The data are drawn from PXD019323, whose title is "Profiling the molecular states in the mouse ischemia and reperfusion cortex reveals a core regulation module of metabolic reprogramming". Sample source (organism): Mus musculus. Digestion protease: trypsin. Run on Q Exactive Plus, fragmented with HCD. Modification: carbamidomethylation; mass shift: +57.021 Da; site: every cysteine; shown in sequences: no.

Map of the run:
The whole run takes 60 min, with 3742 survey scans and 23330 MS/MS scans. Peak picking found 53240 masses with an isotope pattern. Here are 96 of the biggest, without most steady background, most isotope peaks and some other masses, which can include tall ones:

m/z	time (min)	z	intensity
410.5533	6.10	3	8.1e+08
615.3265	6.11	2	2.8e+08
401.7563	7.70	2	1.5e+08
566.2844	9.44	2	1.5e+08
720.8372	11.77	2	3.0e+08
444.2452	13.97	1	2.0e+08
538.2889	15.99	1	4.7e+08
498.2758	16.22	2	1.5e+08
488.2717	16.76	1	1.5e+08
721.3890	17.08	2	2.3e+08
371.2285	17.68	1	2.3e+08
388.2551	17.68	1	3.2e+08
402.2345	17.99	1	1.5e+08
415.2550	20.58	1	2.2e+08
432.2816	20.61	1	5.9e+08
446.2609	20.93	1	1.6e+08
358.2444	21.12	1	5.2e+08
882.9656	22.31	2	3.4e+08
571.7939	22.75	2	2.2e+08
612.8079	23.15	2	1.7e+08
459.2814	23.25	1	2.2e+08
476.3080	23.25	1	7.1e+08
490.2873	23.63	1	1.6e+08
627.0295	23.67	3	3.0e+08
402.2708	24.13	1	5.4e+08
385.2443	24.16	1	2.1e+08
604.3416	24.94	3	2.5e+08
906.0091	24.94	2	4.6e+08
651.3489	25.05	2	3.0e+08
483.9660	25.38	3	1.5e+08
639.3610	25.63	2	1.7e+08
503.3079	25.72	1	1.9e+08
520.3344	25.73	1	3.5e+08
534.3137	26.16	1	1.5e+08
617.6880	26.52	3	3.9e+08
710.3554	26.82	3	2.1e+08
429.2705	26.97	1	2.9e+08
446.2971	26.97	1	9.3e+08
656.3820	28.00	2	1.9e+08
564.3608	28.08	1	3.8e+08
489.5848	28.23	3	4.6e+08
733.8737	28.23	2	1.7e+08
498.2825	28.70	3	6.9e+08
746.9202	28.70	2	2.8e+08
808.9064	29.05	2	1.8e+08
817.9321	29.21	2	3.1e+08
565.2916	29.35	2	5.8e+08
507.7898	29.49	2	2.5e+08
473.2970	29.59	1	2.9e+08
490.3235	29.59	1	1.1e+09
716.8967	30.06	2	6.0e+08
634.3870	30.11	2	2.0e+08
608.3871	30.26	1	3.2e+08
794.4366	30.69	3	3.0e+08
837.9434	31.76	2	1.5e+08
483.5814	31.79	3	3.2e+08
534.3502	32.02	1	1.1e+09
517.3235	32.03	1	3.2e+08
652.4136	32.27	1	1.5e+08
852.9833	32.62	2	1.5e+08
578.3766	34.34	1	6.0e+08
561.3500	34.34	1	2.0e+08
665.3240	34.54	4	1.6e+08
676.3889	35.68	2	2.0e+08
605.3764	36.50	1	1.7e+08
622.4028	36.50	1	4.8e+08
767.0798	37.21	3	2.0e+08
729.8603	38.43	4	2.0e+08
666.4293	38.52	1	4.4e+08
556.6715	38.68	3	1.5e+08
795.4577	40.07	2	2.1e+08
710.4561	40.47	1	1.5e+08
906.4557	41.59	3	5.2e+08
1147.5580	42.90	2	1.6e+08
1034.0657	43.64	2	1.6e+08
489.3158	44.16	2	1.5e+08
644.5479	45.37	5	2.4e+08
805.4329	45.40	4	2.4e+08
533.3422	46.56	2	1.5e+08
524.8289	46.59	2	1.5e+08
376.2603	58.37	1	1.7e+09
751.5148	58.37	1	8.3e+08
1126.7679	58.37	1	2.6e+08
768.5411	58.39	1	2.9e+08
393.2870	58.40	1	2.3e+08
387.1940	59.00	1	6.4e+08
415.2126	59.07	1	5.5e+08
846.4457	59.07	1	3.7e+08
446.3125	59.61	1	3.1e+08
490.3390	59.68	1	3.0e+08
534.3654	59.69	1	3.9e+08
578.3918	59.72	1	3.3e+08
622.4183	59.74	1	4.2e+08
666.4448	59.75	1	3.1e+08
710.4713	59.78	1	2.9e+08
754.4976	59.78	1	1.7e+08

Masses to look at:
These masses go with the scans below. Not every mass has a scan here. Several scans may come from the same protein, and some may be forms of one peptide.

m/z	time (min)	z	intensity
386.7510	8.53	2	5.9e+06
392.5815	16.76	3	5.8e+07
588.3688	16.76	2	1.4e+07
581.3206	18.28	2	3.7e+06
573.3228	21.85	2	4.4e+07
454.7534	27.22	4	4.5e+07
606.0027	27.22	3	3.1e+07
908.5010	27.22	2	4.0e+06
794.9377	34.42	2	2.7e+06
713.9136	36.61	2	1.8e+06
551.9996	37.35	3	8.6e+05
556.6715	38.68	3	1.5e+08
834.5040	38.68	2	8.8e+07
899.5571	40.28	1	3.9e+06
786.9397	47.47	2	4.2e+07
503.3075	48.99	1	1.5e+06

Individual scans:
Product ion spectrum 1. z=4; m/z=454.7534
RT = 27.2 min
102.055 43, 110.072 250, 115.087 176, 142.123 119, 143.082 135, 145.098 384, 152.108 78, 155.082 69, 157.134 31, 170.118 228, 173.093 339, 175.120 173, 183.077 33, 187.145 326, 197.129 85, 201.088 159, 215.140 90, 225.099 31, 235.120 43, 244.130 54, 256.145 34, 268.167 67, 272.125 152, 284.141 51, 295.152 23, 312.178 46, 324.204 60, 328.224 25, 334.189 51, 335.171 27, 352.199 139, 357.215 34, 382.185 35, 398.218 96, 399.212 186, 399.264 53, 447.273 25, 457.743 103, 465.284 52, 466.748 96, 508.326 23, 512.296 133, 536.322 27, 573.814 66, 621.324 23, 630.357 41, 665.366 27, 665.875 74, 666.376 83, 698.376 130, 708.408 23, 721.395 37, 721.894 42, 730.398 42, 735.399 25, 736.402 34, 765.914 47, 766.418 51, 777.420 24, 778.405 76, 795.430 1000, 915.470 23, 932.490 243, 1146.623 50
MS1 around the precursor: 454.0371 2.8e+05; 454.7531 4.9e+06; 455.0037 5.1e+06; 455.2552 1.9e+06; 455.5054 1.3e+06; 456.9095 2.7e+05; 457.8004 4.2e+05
Assignment: ITAAEALK[+86.0368]HPWISHR
Confidence: probable
Peak labels: {"175.120": "y1+", "312.178": "y2+", "399.212": "y3+", "512.296": "y4+", "698.376": "y5+", "795.430": "y6+", "398.218": "y6++", "932.490": "y7+", "466.748": "y7++", "1146.623": "y8+", "573.814": "y8++", "630.357": "y9++", "665.875": "y10++", "730.398": "y11++", "765.914": "y12++", "215.140": "b2+", "357.215": "b4+", "295.152": "y2-NH3+", "382.185": "y3-NH3+", "777.420": "y6-H2O+", "778.405": "y6-NH3+", "915.470": "y7-NH3+", "457.743": "y7-H2O++", "721.395": "y11-H2O++", "197.129": "b2-H2O+", "268.167": "b3-H2O+", "187.145": "a2+", "115.087": "internal AA-CO", "143.082": "internal AA", "145.098": "internal TA-CO", "155.082": "internal TA-H2O", "173.093": "internal TA", "183.077": "internal AE-H2O", "201.088": "internal AE", "225.099": "internal SH", "235.120": "internal HP", "244.130": "internal TAA", "256.145": "internal PW-CO", "272.125": "internal AAE", "284.141": "internal PW", "324.204": "internal K[+86.0368]H-CO", "328.224": "internal LK[+86.0368]", "352.199": "internal K[+86.0368]H", "399.264": "internal ALK[+86.0368]", "465.284": "internal LK[+86.0368]H", "536.322": "internal ALK[+86.0368]H", "102.055": "imm. E", "110.072": "imm. H", "666.376": "y10++ M+1", "721.894": "y11-H2O++ M+1", "766.418": "y12++ M+1"}

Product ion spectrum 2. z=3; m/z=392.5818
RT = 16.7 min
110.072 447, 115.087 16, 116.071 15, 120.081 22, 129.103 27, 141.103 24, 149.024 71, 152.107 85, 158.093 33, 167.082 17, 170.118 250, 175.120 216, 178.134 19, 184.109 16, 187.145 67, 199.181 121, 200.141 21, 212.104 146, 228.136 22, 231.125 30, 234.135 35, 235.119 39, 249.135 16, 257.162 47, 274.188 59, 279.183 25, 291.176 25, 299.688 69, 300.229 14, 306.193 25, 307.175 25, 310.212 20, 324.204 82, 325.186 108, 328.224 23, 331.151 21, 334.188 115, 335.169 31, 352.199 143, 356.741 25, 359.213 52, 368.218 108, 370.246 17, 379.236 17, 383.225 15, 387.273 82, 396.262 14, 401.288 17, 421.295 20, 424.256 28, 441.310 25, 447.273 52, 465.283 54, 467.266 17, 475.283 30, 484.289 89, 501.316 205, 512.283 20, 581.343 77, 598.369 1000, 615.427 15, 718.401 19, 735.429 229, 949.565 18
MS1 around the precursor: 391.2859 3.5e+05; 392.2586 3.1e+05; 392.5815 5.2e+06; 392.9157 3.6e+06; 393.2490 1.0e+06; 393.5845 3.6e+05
Assignment: LLK[+86.0368]HPNIVR
Confidence: probable
Peak labels: {"175.120": "y1+", "274.188": "y2+", "387.273": "y3+", "501.316": "y4+", "598.369": "y5+", "299.688": "y5++", "735.429": "y6+", "368.218": "y6++", "949.565": "y7+", "475.283": "y7++", "441.310": "b3+", "158.093": "y1-NH3+", "257.162": "y2-NH3+", "370.246": "y3-NH3+", "484.289": "y4-NH3+", "581.343": "y5-NH3+", "291.176": "y5-NH3++", "718.401": "y6-NH3+", "199.181": "a2+", "184.109": "internal PN-CO", "200.141": "internal NI-CO", "212.104": "internal PN", "228.136": "internal NI", "235.119": "internal HP", "300.229": "internal LK[+86.0368]-CO", "324.204": "internal K[+86.0368]H-CO", "325.186": "internal PNI", "328.224": "internal LK[+86.0368]", "352.199": "internal K[+86.0368]H", "424.256": "internal PNIV", "465.283": "internal LK[+86.0368]H", "110.072": "imm. H"}

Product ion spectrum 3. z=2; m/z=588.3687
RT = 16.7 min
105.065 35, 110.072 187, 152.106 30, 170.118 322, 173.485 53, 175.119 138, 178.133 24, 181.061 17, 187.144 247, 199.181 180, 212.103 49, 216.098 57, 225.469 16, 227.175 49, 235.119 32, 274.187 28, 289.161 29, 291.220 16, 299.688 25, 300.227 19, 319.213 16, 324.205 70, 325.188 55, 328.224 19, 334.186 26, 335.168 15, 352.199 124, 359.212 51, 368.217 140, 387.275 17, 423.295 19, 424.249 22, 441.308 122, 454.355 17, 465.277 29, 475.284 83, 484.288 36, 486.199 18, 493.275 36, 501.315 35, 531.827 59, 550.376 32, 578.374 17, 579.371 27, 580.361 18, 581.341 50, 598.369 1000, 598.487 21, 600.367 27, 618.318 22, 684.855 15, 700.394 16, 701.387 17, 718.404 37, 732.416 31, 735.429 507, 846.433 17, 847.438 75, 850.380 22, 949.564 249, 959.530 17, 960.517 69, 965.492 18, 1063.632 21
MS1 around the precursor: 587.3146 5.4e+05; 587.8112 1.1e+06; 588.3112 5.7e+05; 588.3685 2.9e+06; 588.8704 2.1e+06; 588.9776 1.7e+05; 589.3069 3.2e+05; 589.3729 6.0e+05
The same neutral mass as scan 2, at another charge and at about the same time. The peaks in common include that scan's y3+, y4+, y5+, y5++, y6+, y6++, y7+ and y7++.
Assignment: LLK[+86.0368]HPNIVR
Confidence: probable
Peak labels: {"175.119": "y1+", "274.187": "y2+", "387.275": "y3+", "501.315": "y4+", "598.369": "y5+", "299.688": "y5++", "735.429": "y6+", "368.217": "y6++", "949.564": "y7+", "475.284": "y7++", "531.827": "y8++", "227.175": "b2+", "441.308": "b3+", "578.374": "b4+", "484.288": "y4-NH3+", "581.341": "y5-NH3+", "718.404": "y6-NH3+", "423.295": "b3-H2O+", "199.181": "a2+", "550.376": "a4+", "579.371": "prec-H2O++", "212.103": "internal PN", "235.119": "internal HP", "300.227": "internal LK[+86.0368]-CO", "324.205": "internal K[+86.0368]H-CO", "325.188": "internal PNI", "328.224": "internal LK[+86.0368]", "352.199": "internal K[+86.0368]H", "110.072": "imm. H"}

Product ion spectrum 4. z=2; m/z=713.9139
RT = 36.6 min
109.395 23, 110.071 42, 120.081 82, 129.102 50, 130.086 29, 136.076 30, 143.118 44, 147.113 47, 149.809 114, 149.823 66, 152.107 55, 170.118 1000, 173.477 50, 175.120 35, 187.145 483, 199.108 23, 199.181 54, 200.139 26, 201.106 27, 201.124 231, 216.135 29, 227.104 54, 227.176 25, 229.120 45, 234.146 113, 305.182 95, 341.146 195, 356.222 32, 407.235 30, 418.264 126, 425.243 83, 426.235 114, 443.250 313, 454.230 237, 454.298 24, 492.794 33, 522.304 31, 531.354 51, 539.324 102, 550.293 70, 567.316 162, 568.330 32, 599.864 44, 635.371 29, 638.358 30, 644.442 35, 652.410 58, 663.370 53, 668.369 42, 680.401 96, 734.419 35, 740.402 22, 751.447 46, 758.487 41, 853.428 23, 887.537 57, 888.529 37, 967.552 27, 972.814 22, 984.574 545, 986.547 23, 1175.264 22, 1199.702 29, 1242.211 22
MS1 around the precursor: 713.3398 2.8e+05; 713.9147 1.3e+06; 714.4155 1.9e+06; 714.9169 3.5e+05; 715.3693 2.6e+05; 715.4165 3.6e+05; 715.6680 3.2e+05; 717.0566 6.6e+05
Assignment: DLK[+86.0368]PENLLLASK
Confidence: probable
Peak labels: {"147.113": "y1+", "234.146": "y2+", "305.182": "y3+", "418.264": "y4+", "531.354": "y5+", "644.442": "y6+", "758.487": "y7+", "887.537": "y8+", "984.574": "y9+", "492.794": "y9++", "599.864": "y10++", "229.120": "b2+", "443.250": "b3+", "129.102": "y1-H2O+", "130.086": "y1-NH3+", "216.135": "y2-H2O+", "967.552": "y9-NH3+", "425.243": "b3-H2O+", "522.304": "b4-H2O+", "201.124": "a2+", "341.146": "internal PEN", "454.230": "internal PENL", "567.316": "internal PENLL", "680.401": "internal PENLLL"}

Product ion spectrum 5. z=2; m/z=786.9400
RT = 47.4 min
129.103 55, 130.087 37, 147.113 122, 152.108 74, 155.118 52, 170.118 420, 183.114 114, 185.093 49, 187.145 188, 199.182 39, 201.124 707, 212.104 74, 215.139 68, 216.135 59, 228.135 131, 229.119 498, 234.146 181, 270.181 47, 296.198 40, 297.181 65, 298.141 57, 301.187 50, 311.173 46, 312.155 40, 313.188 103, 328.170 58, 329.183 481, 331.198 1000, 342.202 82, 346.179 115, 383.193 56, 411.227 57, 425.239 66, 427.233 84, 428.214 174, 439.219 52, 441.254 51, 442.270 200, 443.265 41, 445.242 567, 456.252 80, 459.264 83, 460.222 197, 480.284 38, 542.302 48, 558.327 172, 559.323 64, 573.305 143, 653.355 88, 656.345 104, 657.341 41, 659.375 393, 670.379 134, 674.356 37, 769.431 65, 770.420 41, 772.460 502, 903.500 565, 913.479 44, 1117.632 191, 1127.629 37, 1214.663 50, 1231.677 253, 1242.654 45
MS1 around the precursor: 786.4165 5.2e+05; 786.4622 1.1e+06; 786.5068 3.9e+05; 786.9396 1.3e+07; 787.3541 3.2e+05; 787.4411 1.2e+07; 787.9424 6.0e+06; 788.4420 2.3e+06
Assignment: DLINK[+86.0368]MLTINPSK
Confidence: probable
Peak labels: {"147.113": "y1+", "234.146": "y2+", "331.198": "y3+", "445.242": "y4+", "558.327": "y5+", "659.375": "y6+", "772.460": "y7+", "903.500": "y8+", "1117.632": "y9+", "559.323": "y9++", "1231.677": "y10+", "229.119": "b2+", "342.202": "b3+", "670.379": "b5+", "129.103": "y1-H2O+", "130.087": "y1-NH3+", "216.135": "y2-H2O+", "313.188": "y3-H2O+", "427.233": "y4-H2O+", "428.214": "y4-NH3+", "439.219": "b4-NH3+", "653.355": "b5-NH3+", "201.124": "a2+", "185.093": "internal PS", "187.145": "internal LT-CO", "212.104": "internal NP", "215.139": "internal LT", "228.135": "internal IN", "301.187": "internal NK[+86.0368]-CO", "329.183": "internal NK[+86.0368]", "346.179": "internal K[+86.0368]M", "442.270": "internal INK[+86.0368]", "459.264": "internal K[+86.0368]ML", "460.222": "internal NK[+86.0368]M", "573.305": "internal INK[+86.0368]M"}

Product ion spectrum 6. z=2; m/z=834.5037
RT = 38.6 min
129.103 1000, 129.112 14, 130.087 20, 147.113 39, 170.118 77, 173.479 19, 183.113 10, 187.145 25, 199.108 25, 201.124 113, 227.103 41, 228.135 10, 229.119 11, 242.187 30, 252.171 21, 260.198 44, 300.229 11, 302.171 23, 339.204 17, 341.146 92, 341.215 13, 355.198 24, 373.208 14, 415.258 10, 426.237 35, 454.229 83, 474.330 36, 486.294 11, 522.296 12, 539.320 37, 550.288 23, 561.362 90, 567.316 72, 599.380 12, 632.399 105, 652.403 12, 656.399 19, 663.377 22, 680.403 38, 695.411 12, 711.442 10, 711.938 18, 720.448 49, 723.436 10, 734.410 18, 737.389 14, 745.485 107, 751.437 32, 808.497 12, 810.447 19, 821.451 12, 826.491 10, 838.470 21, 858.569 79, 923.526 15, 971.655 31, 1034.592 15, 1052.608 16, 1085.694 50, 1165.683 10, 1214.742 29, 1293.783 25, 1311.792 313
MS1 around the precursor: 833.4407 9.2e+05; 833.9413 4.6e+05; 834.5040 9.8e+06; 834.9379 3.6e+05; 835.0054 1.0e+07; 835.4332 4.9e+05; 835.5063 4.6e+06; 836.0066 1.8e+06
Relative to scan 4, the neutral mass is about 241.18 Da heavier. Recurring here: that scan's b2+ and y1+. Moved by the same mass, divided by the ion's charge: that scan's y10++ to 720.448 (y12++ here).
Assignment: DLKPENLLLASK[+86.0368]LK
Confidence: probable
Peak labels: {"147.113": "y1+", "260.198": "y2+", "474.330": "y3+", "561.362": "y4+", "632.399": "y5+", "745.485": "y6+", "858.569": "y7+", "971.655": "y8+", "1085.694": "y9+", "1214.742": "y10+", "1311.792": "y11+", "656.399": "y11++", "720.448": "y12++", "229.119": "b2+", "923.526": "b8+", "129.103": "y1-H2O+", "130.087": "y1-NH3+", "242.187": "y2-H2O+", "1293.783": "y11-H2O+", "711.442": "y12-H2O++", "711.938": "y12-NH3++", "339.204": "b3-H2O+", "201.124": "a2+", "341.146": "internal PEN", "355.198": "internal KPE", "373.208": "internal ASK[+86.0368]", "415.258": "internal SK[+86.0368]L", "454.229": "internal PENL", "486.294": "internal LASK[+86.0368]", "567.316": "internal PENLL", "680.403": "internal PENLLL"}

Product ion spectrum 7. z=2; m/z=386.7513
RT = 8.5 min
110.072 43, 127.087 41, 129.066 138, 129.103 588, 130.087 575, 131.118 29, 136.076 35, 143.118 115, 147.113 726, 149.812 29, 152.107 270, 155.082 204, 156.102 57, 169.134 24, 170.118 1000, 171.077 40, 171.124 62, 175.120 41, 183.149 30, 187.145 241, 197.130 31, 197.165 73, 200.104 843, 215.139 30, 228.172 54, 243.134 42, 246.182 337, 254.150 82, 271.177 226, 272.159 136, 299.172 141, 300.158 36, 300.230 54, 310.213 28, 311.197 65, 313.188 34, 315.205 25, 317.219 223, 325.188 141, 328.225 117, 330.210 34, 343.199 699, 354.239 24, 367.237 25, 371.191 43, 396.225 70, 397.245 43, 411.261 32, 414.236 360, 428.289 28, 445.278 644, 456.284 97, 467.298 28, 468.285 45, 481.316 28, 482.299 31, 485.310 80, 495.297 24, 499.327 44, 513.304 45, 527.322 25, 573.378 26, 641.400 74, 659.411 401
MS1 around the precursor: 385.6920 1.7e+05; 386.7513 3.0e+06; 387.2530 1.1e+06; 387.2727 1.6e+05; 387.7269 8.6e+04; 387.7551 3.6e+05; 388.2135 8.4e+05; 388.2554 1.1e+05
Assignment: LK[+86.0368]GAAVK
Confidence: probable
Peak labels: {"147.113": "y1+", "246.182": "y2+", "317.219": "y3+", "445.278": "y5+", "659.411": "y6+", "330.210": "y6++", "328.225": "b2+", "456.284": "b4+", "527.322": "b5+", "129.103": "y1-H2O+", "130.087": "y1-NH3+", "228.172": "y2-H2O+", "310.213": "b2-H2O+", "311.197": "b2-NH3+", "367.237": "b3-H2O+", "300.230": "a2+", "428.289": "a4+", "499.327": "a5+", "200.104": "internal GAA", "299.172": "internal GAAV", "343.199": "internal K[+86.0368]GA", "414.236": "internal K[+86.0368]GAA"}

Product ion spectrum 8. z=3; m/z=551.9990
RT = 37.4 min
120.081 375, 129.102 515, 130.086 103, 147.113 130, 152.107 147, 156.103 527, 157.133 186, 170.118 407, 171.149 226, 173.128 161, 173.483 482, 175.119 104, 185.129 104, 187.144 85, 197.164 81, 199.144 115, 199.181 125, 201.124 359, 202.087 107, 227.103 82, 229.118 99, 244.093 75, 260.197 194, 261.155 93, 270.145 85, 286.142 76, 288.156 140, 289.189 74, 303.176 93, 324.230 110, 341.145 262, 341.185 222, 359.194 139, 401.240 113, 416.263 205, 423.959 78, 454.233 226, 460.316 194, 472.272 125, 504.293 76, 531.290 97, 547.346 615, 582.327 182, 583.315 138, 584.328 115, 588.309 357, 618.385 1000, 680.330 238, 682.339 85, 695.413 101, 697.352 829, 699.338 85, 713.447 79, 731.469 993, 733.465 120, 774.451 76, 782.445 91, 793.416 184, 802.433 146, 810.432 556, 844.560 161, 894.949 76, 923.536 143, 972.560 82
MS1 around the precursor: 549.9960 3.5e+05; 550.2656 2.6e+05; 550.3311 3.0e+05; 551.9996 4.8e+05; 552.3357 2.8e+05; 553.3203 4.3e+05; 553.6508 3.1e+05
Relative to scan 6, this peptide measures about 14.02 Da lighter. Shared peaks include scan 6's b2+, b8+, y1+ and y2+. Moved by the same mass: scan 6's y3+ to 460.316, y4+ to 547.346, y5+ to 618.385, y6+ to 731.469, y7+ to 844.560.
Assignment: DLKPENLLLASK[+72.0211]LK
Confidence: probable
Peak labels: {"147.113": "y1+", "260.197": "y2+", "460.316": "y3+", "547.346": "y4+", "618.385": "y5+", "731.469": "y6+", "844.560": "y7+", "713.447": "y12++", "229.118": "b2+", "583.315": "b5+", "697.352": "b6+", "810.432": "b7+", "923.536": "b8+", "129.102": "y1-H2O+", "130.086": "y1-NH3+", "680.330": "b6-NH3+", "793.416": "b7-NH3+", "201.124": "a2+", "782.445": "a7+", "157.133": "internal LA-CO", "185.129": "internal LA", "227.103": "internal PE", "244.093": "internal EN", "270.145": "internal SK[+72.0211]-H2O", "288.156": "internal SK[+72.0211]", "341.145": "internal PEN", "341.185": "internal ASK[+72.0211]-H2O", "359.194": "internal ASK[+72.0211]", "401.240": "internal SK[+72.0211]L", "454.233": "internal PENL"}

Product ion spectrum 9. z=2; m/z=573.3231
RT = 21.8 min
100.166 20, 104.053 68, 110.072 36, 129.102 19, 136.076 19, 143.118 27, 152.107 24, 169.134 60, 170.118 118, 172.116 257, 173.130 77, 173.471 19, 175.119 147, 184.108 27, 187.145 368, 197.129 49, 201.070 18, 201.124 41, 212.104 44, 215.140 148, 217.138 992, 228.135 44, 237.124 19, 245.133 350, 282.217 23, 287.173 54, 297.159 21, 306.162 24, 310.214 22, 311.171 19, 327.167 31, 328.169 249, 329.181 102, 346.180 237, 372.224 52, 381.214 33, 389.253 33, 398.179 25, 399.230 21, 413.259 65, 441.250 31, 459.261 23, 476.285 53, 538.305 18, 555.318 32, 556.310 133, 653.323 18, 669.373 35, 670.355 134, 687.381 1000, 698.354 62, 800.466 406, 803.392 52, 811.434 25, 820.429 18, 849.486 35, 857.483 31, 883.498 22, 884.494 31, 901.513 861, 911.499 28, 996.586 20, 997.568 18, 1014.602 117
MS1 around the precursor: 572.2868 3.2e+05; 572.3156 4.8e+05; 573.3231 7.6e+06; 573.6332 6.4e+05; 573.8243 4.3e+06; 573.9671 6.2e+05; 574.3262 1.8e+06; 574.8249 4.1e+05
Assignment: MLTINPSK[+86.0368]R
Confidence: probable
Peak labels: {"175.119": "y1+", "389.253": "y2+", "476.285": "y3+", "287.173": "y4++", "687.381": "y5+", "800.466": "y6+", "901.513": "y7+", "1014.602": "y8+", "245.133": "b2+", "346.180": "b3+", "459.261": "b4+", "372.224": "y2-NH3+", "556.310": "y4-NH3+", "669.373": "y5-H2O+", "883.498": "y7-H2O+", "884.494": "y7-NH3+", "996.586": "y8-H2O+", "997.568": "y8-NH3+", "328.169": "b3-H2O+", "441.250": "b4-H2O+", "217.138": "a2+", "184.108": "internal NP-CO", "187.145": "internal LT-CO", "197.129": "internal LT-H2O", "212.104": "internal NP", "215.140": "internal LT", "228.135": "internal IN", "311.171": "internal TIN-H2O", "329.181": "internal TIN", "104.053": "imm. M"}

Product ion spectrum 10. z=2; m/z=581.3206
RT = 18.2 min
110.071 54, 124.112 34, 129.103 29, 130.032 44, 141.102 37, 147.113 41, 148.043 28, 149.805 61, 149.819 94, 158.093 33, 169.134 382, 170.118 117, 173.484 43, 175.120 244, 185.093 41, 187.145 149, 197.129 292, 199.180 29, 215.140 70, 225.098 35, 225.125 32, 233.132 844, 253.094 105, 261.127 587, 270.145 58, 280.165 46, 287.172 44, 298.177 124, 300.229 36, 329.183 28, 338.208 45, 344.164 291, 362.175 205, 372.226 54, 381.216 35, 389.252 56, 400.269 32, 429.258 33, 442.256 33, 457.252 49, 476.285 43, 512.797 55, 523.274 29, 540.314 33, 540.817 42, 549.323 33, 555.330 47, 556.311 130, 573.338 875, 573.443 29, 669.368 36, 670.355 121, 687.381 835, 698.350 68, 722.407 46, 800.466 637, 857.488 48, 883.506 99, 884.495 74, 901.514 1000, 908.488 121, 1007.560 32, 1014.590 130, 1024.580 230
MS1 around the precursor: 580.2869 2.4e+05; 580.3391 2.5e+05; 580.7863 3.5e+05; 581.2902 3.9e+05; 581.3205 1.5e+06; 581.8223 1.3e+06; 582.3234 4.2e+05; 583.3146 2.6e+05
Against scan 9, this peptide measures about 16.00 Da heavier. The peaks in common include scan 9's y1+, y2+, y3+, y4++, y5+, y6+, y7+ and y8+. Shifted by that mass: that scan's b2+ to 261.127, b3+ to 362.175.
Assignment: M[+15.9949]LTINPSK[+86.0368]R
Confidence: probable
Peak labels: {"175.120": "y1+", "389.252": "y2+", "476.285": "y3+", "573.338": "y4+", "287.172": "y4++", "687.381": "y5+", "800.466": "y6+", "901.514": "y7+", "1014.590": "y8+", "261.127": "b2+", "362.175": "b3+", "158.093": "y1-NH3+", "372.226": "y2-NH3+", "555.330": "y4-H2O+", "556.311": "y4-NH3+", "669.368": "y5-H2O+", "670.355": "y5-NH3+", "883.506": "y7-H2O+", "884.495": "y7-NH3+", "442.256": "y7-H2O++", "197.129": "b2-CH4SO+", "298.177": "b3-CH4SO+", "344.164": "b3-H2O+", "457.252": "b4-H2O+", "233.132": "a2+", "549.323": "prec-CH4SO++", "185.093": "internal PS", "187.145": "internal LT-CO", "215.140": "internal LT", "329.183": "internal TIN"}

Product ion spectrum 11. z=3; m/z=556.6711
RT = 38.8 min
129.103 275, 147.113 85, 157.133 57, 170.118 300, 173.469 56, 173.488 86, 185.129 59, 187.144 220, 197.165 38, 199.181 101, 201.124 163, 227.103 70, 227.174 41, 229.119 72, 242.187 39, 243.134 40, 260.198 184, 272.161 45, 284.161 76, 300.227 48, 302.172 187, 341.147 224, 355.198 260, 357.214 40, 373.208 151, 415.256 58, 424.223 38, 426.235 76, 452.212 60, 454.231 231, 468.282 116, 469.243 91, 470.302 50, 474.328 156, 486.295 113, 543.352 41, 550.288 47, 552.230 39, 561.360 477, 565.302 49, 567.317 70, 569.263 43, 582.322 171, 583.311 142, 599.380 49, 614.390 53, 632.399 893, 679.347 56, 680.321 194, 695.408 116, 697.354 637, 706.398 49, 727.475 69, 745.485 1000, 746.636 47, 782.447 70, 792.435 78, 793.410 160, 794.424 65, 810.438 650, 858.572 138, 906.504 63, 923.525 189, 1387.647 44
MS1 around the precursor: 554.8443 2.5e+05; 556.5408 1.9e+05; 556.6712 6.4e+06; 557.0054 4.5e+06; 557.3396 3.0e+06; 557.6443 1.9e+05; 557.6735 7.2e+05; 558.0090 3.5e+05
The same neutral mass as scan 6, in a different charge state and at about the same time. The peaks in common include scan 6's b8+, y1+, y2+, y3+, y4+, y5+, y6+ and y7+.
Assignment: DLKPENLLLASK[+86.0368]LK
Confidence: probable
Peak labels: {"147.113": "y1+", "260.198": "y2+", "474.328": "y3+", "561.360": "y4+", "632.399": "y5+", "745.485": "y6+", "858.572": "y7+", "543.352": "y9++", "229.119": "b2+", "357.214": "b3+", "583.311": "b5+", "697.354": "b6+", "810.438": "b7+", "923.525": "b8+", "129.103": "y1-H2O+", "242.187": "y2-H2O+", "614.390": "y5-H2O+", "727.475": "y6-H2O+", "565.302": "b5-H2O+", "679.347": "b6-H2O+", "680.321": "b6-NH3+", "792.435": "b7-H2O+", "793.410": "b7-NH3+", "906.504": "b8-NH3+", "201.124": "a2+", "782.447": "a7+", "157.133": "internal LA-CO", "185.129": "internal LA", "199.181": "internal LL-CO", "227.103": "internal PE", "227.174": "internal LL", "272.161": "internal LAS", "284.161": "internal SK[+86.0368]-H2O", "302.172": "internal SK[+86.0368]", "341.147": "internal PEN", "355.198": "internal KPE", "373.208": "internal ASK[+86.0368]", "415.256": "internal SK[+86.0368]L", "454.231": "internal PENL", "468.282": "internal LKPE", "469.243": "internal KPEN", "486.295": "internal LASK[+86.0368]", "567.317": "internal PENLL"}

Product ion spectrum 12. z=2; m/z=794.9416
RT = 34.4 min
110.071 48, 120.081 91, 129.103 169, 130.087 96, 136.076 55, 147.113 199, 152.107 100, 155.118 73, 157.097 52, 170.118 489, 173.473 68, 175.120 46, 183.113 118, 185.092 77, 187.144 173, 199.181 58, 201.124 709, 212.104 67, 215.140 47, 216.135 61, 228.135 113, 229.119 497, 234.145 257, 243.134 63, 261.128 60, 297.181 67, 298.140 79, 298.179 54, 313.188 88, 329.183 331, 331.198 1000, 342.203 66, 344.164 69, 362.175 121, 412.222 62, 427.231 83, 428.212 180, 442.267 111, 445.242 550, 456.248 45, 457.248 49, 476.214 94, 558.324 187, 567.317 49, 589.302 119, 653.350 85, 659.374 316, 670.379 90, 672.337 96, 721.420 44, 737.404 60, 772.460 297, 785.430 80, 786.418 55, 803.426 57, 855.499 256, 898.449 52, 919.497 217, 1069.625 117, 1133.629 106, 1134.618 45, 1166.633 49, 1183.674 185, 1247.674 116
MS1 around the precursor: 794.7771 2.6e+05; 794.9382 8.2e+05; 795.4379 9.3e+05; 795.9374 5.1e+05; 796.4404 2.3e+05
Compared with scan 5, the neutral mass is about 16.00 Da heavier. Recurring here: that scan's b5+, y1+, y2+, y3+, y4+, y5+, y6+ and y7+. Moved by the same mass, divided by the ion's charge: that scan's y8+ to 919.497, y9+ to 1133.629, y9++ to 567.317, y10+ to 1247.674.
Assignment: DLINK[+86.0368]M[+15.9949]LTINPSK
Confidence: probable
Peak labels: {"147.113": "y1+", "234.145": "y2+", "331.198": "y3+", "445.242": "y4+", "558.324": "y5+", "659.374": "y6+", "772.460": "y7+", "919.497": "y8+", "1133.629": "y9+", "567.317": "y9++", "1247.674": "y10+", "229.119": "b2+", "342.203": "b3+", "456.248": "b4+", "670.379": "b5+", "129.103": "y1-H2O+", "130.087": "y1-NH3+", "216.135": "y2-H2O+", "313.188": "y3-H2O+", "427.231": "y4-H2O+", "428.212": "y4-NH3+", "855.499": "y8-CH4SO+", "1069.625": "y9-CH4SO+", "1183.674": "y10-CH4SO+", "653.350": "b5-NH3+", "201.124": "a2+", "786.418": "prec-NH3++", "157.097": "internal PS-CO", "185.092": "internal PS", "187.144": "internal LT-CO", "212.104": "internal NP", "215.140": "internal LT", "228.135": "internal IN", "261.128": "internal M[+15.9949]L", "329.183": "internal NK[+86.0368]", "362.175": "internal K[+86.0368]M[+15.9949]", "412.222": "internal INPS", "442.267": "internal INK[+86.0368]", "589.302": "internal INK[+86.0368]M[+15.9949]"}

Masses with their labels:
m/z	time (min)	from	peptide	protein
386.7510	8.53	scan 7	LK[+86.0368]GAAVK	Camk2a
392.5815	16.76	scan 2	LLK[+86.0368]HPNIVR	Camk2a (or a close relative)
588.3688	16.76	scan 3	LLK[+86.0368]HPNIVR	Camk2a (or a close relative)
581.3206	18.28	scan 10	M[+15.9949]LTINPSK[+86.0368]R	Camk2a
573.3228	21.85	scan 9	MLTINPSK[+86.0368]R	Camk2a
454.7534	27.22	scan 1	ITAAEALK[+86.0368]HPWISHR	Camk2a
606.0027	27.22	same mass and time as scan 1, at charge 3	ITAAEALK[+86.0368]HPWISHR	Camk2a
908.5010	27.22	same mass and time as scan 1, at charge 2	ITAAEALK[+86.0368]HPWISHR	Camk2a
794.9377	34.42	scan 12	DLINK[+86.0368]M[+15.9949]LTINPSK	Camk2a
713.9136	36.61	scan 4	DLK[+86.0368]PENLLLASK	Camk2a (or a close relative)
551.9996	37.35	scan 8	DLKPENLLLASK[+72.0211]LK	Camk2a
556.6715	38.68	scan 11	DLKPENLLLASK[+86.0368]LK	Camk2a
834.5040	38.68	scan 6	DLKPENLLLASK[+86.0368]LK	Camk2a
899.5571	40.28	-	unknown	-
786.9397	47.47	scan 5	DLINK[+86.0368]MLTINPSK	Camk2a
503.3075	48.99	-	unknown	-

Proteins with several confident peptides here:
- Scans 1, 2, 3, 4, 5, 6, 7, 8, 9, 10, 11 and 12: 7 peptides of Calcium/calmodulin-dependent protein kinase type II subunit alpha (Camk2a, P11798). These scans cover residues 66-74, 135-153 and 246-274 of its 478 residues. 2 of the peptides could also come from a close relative.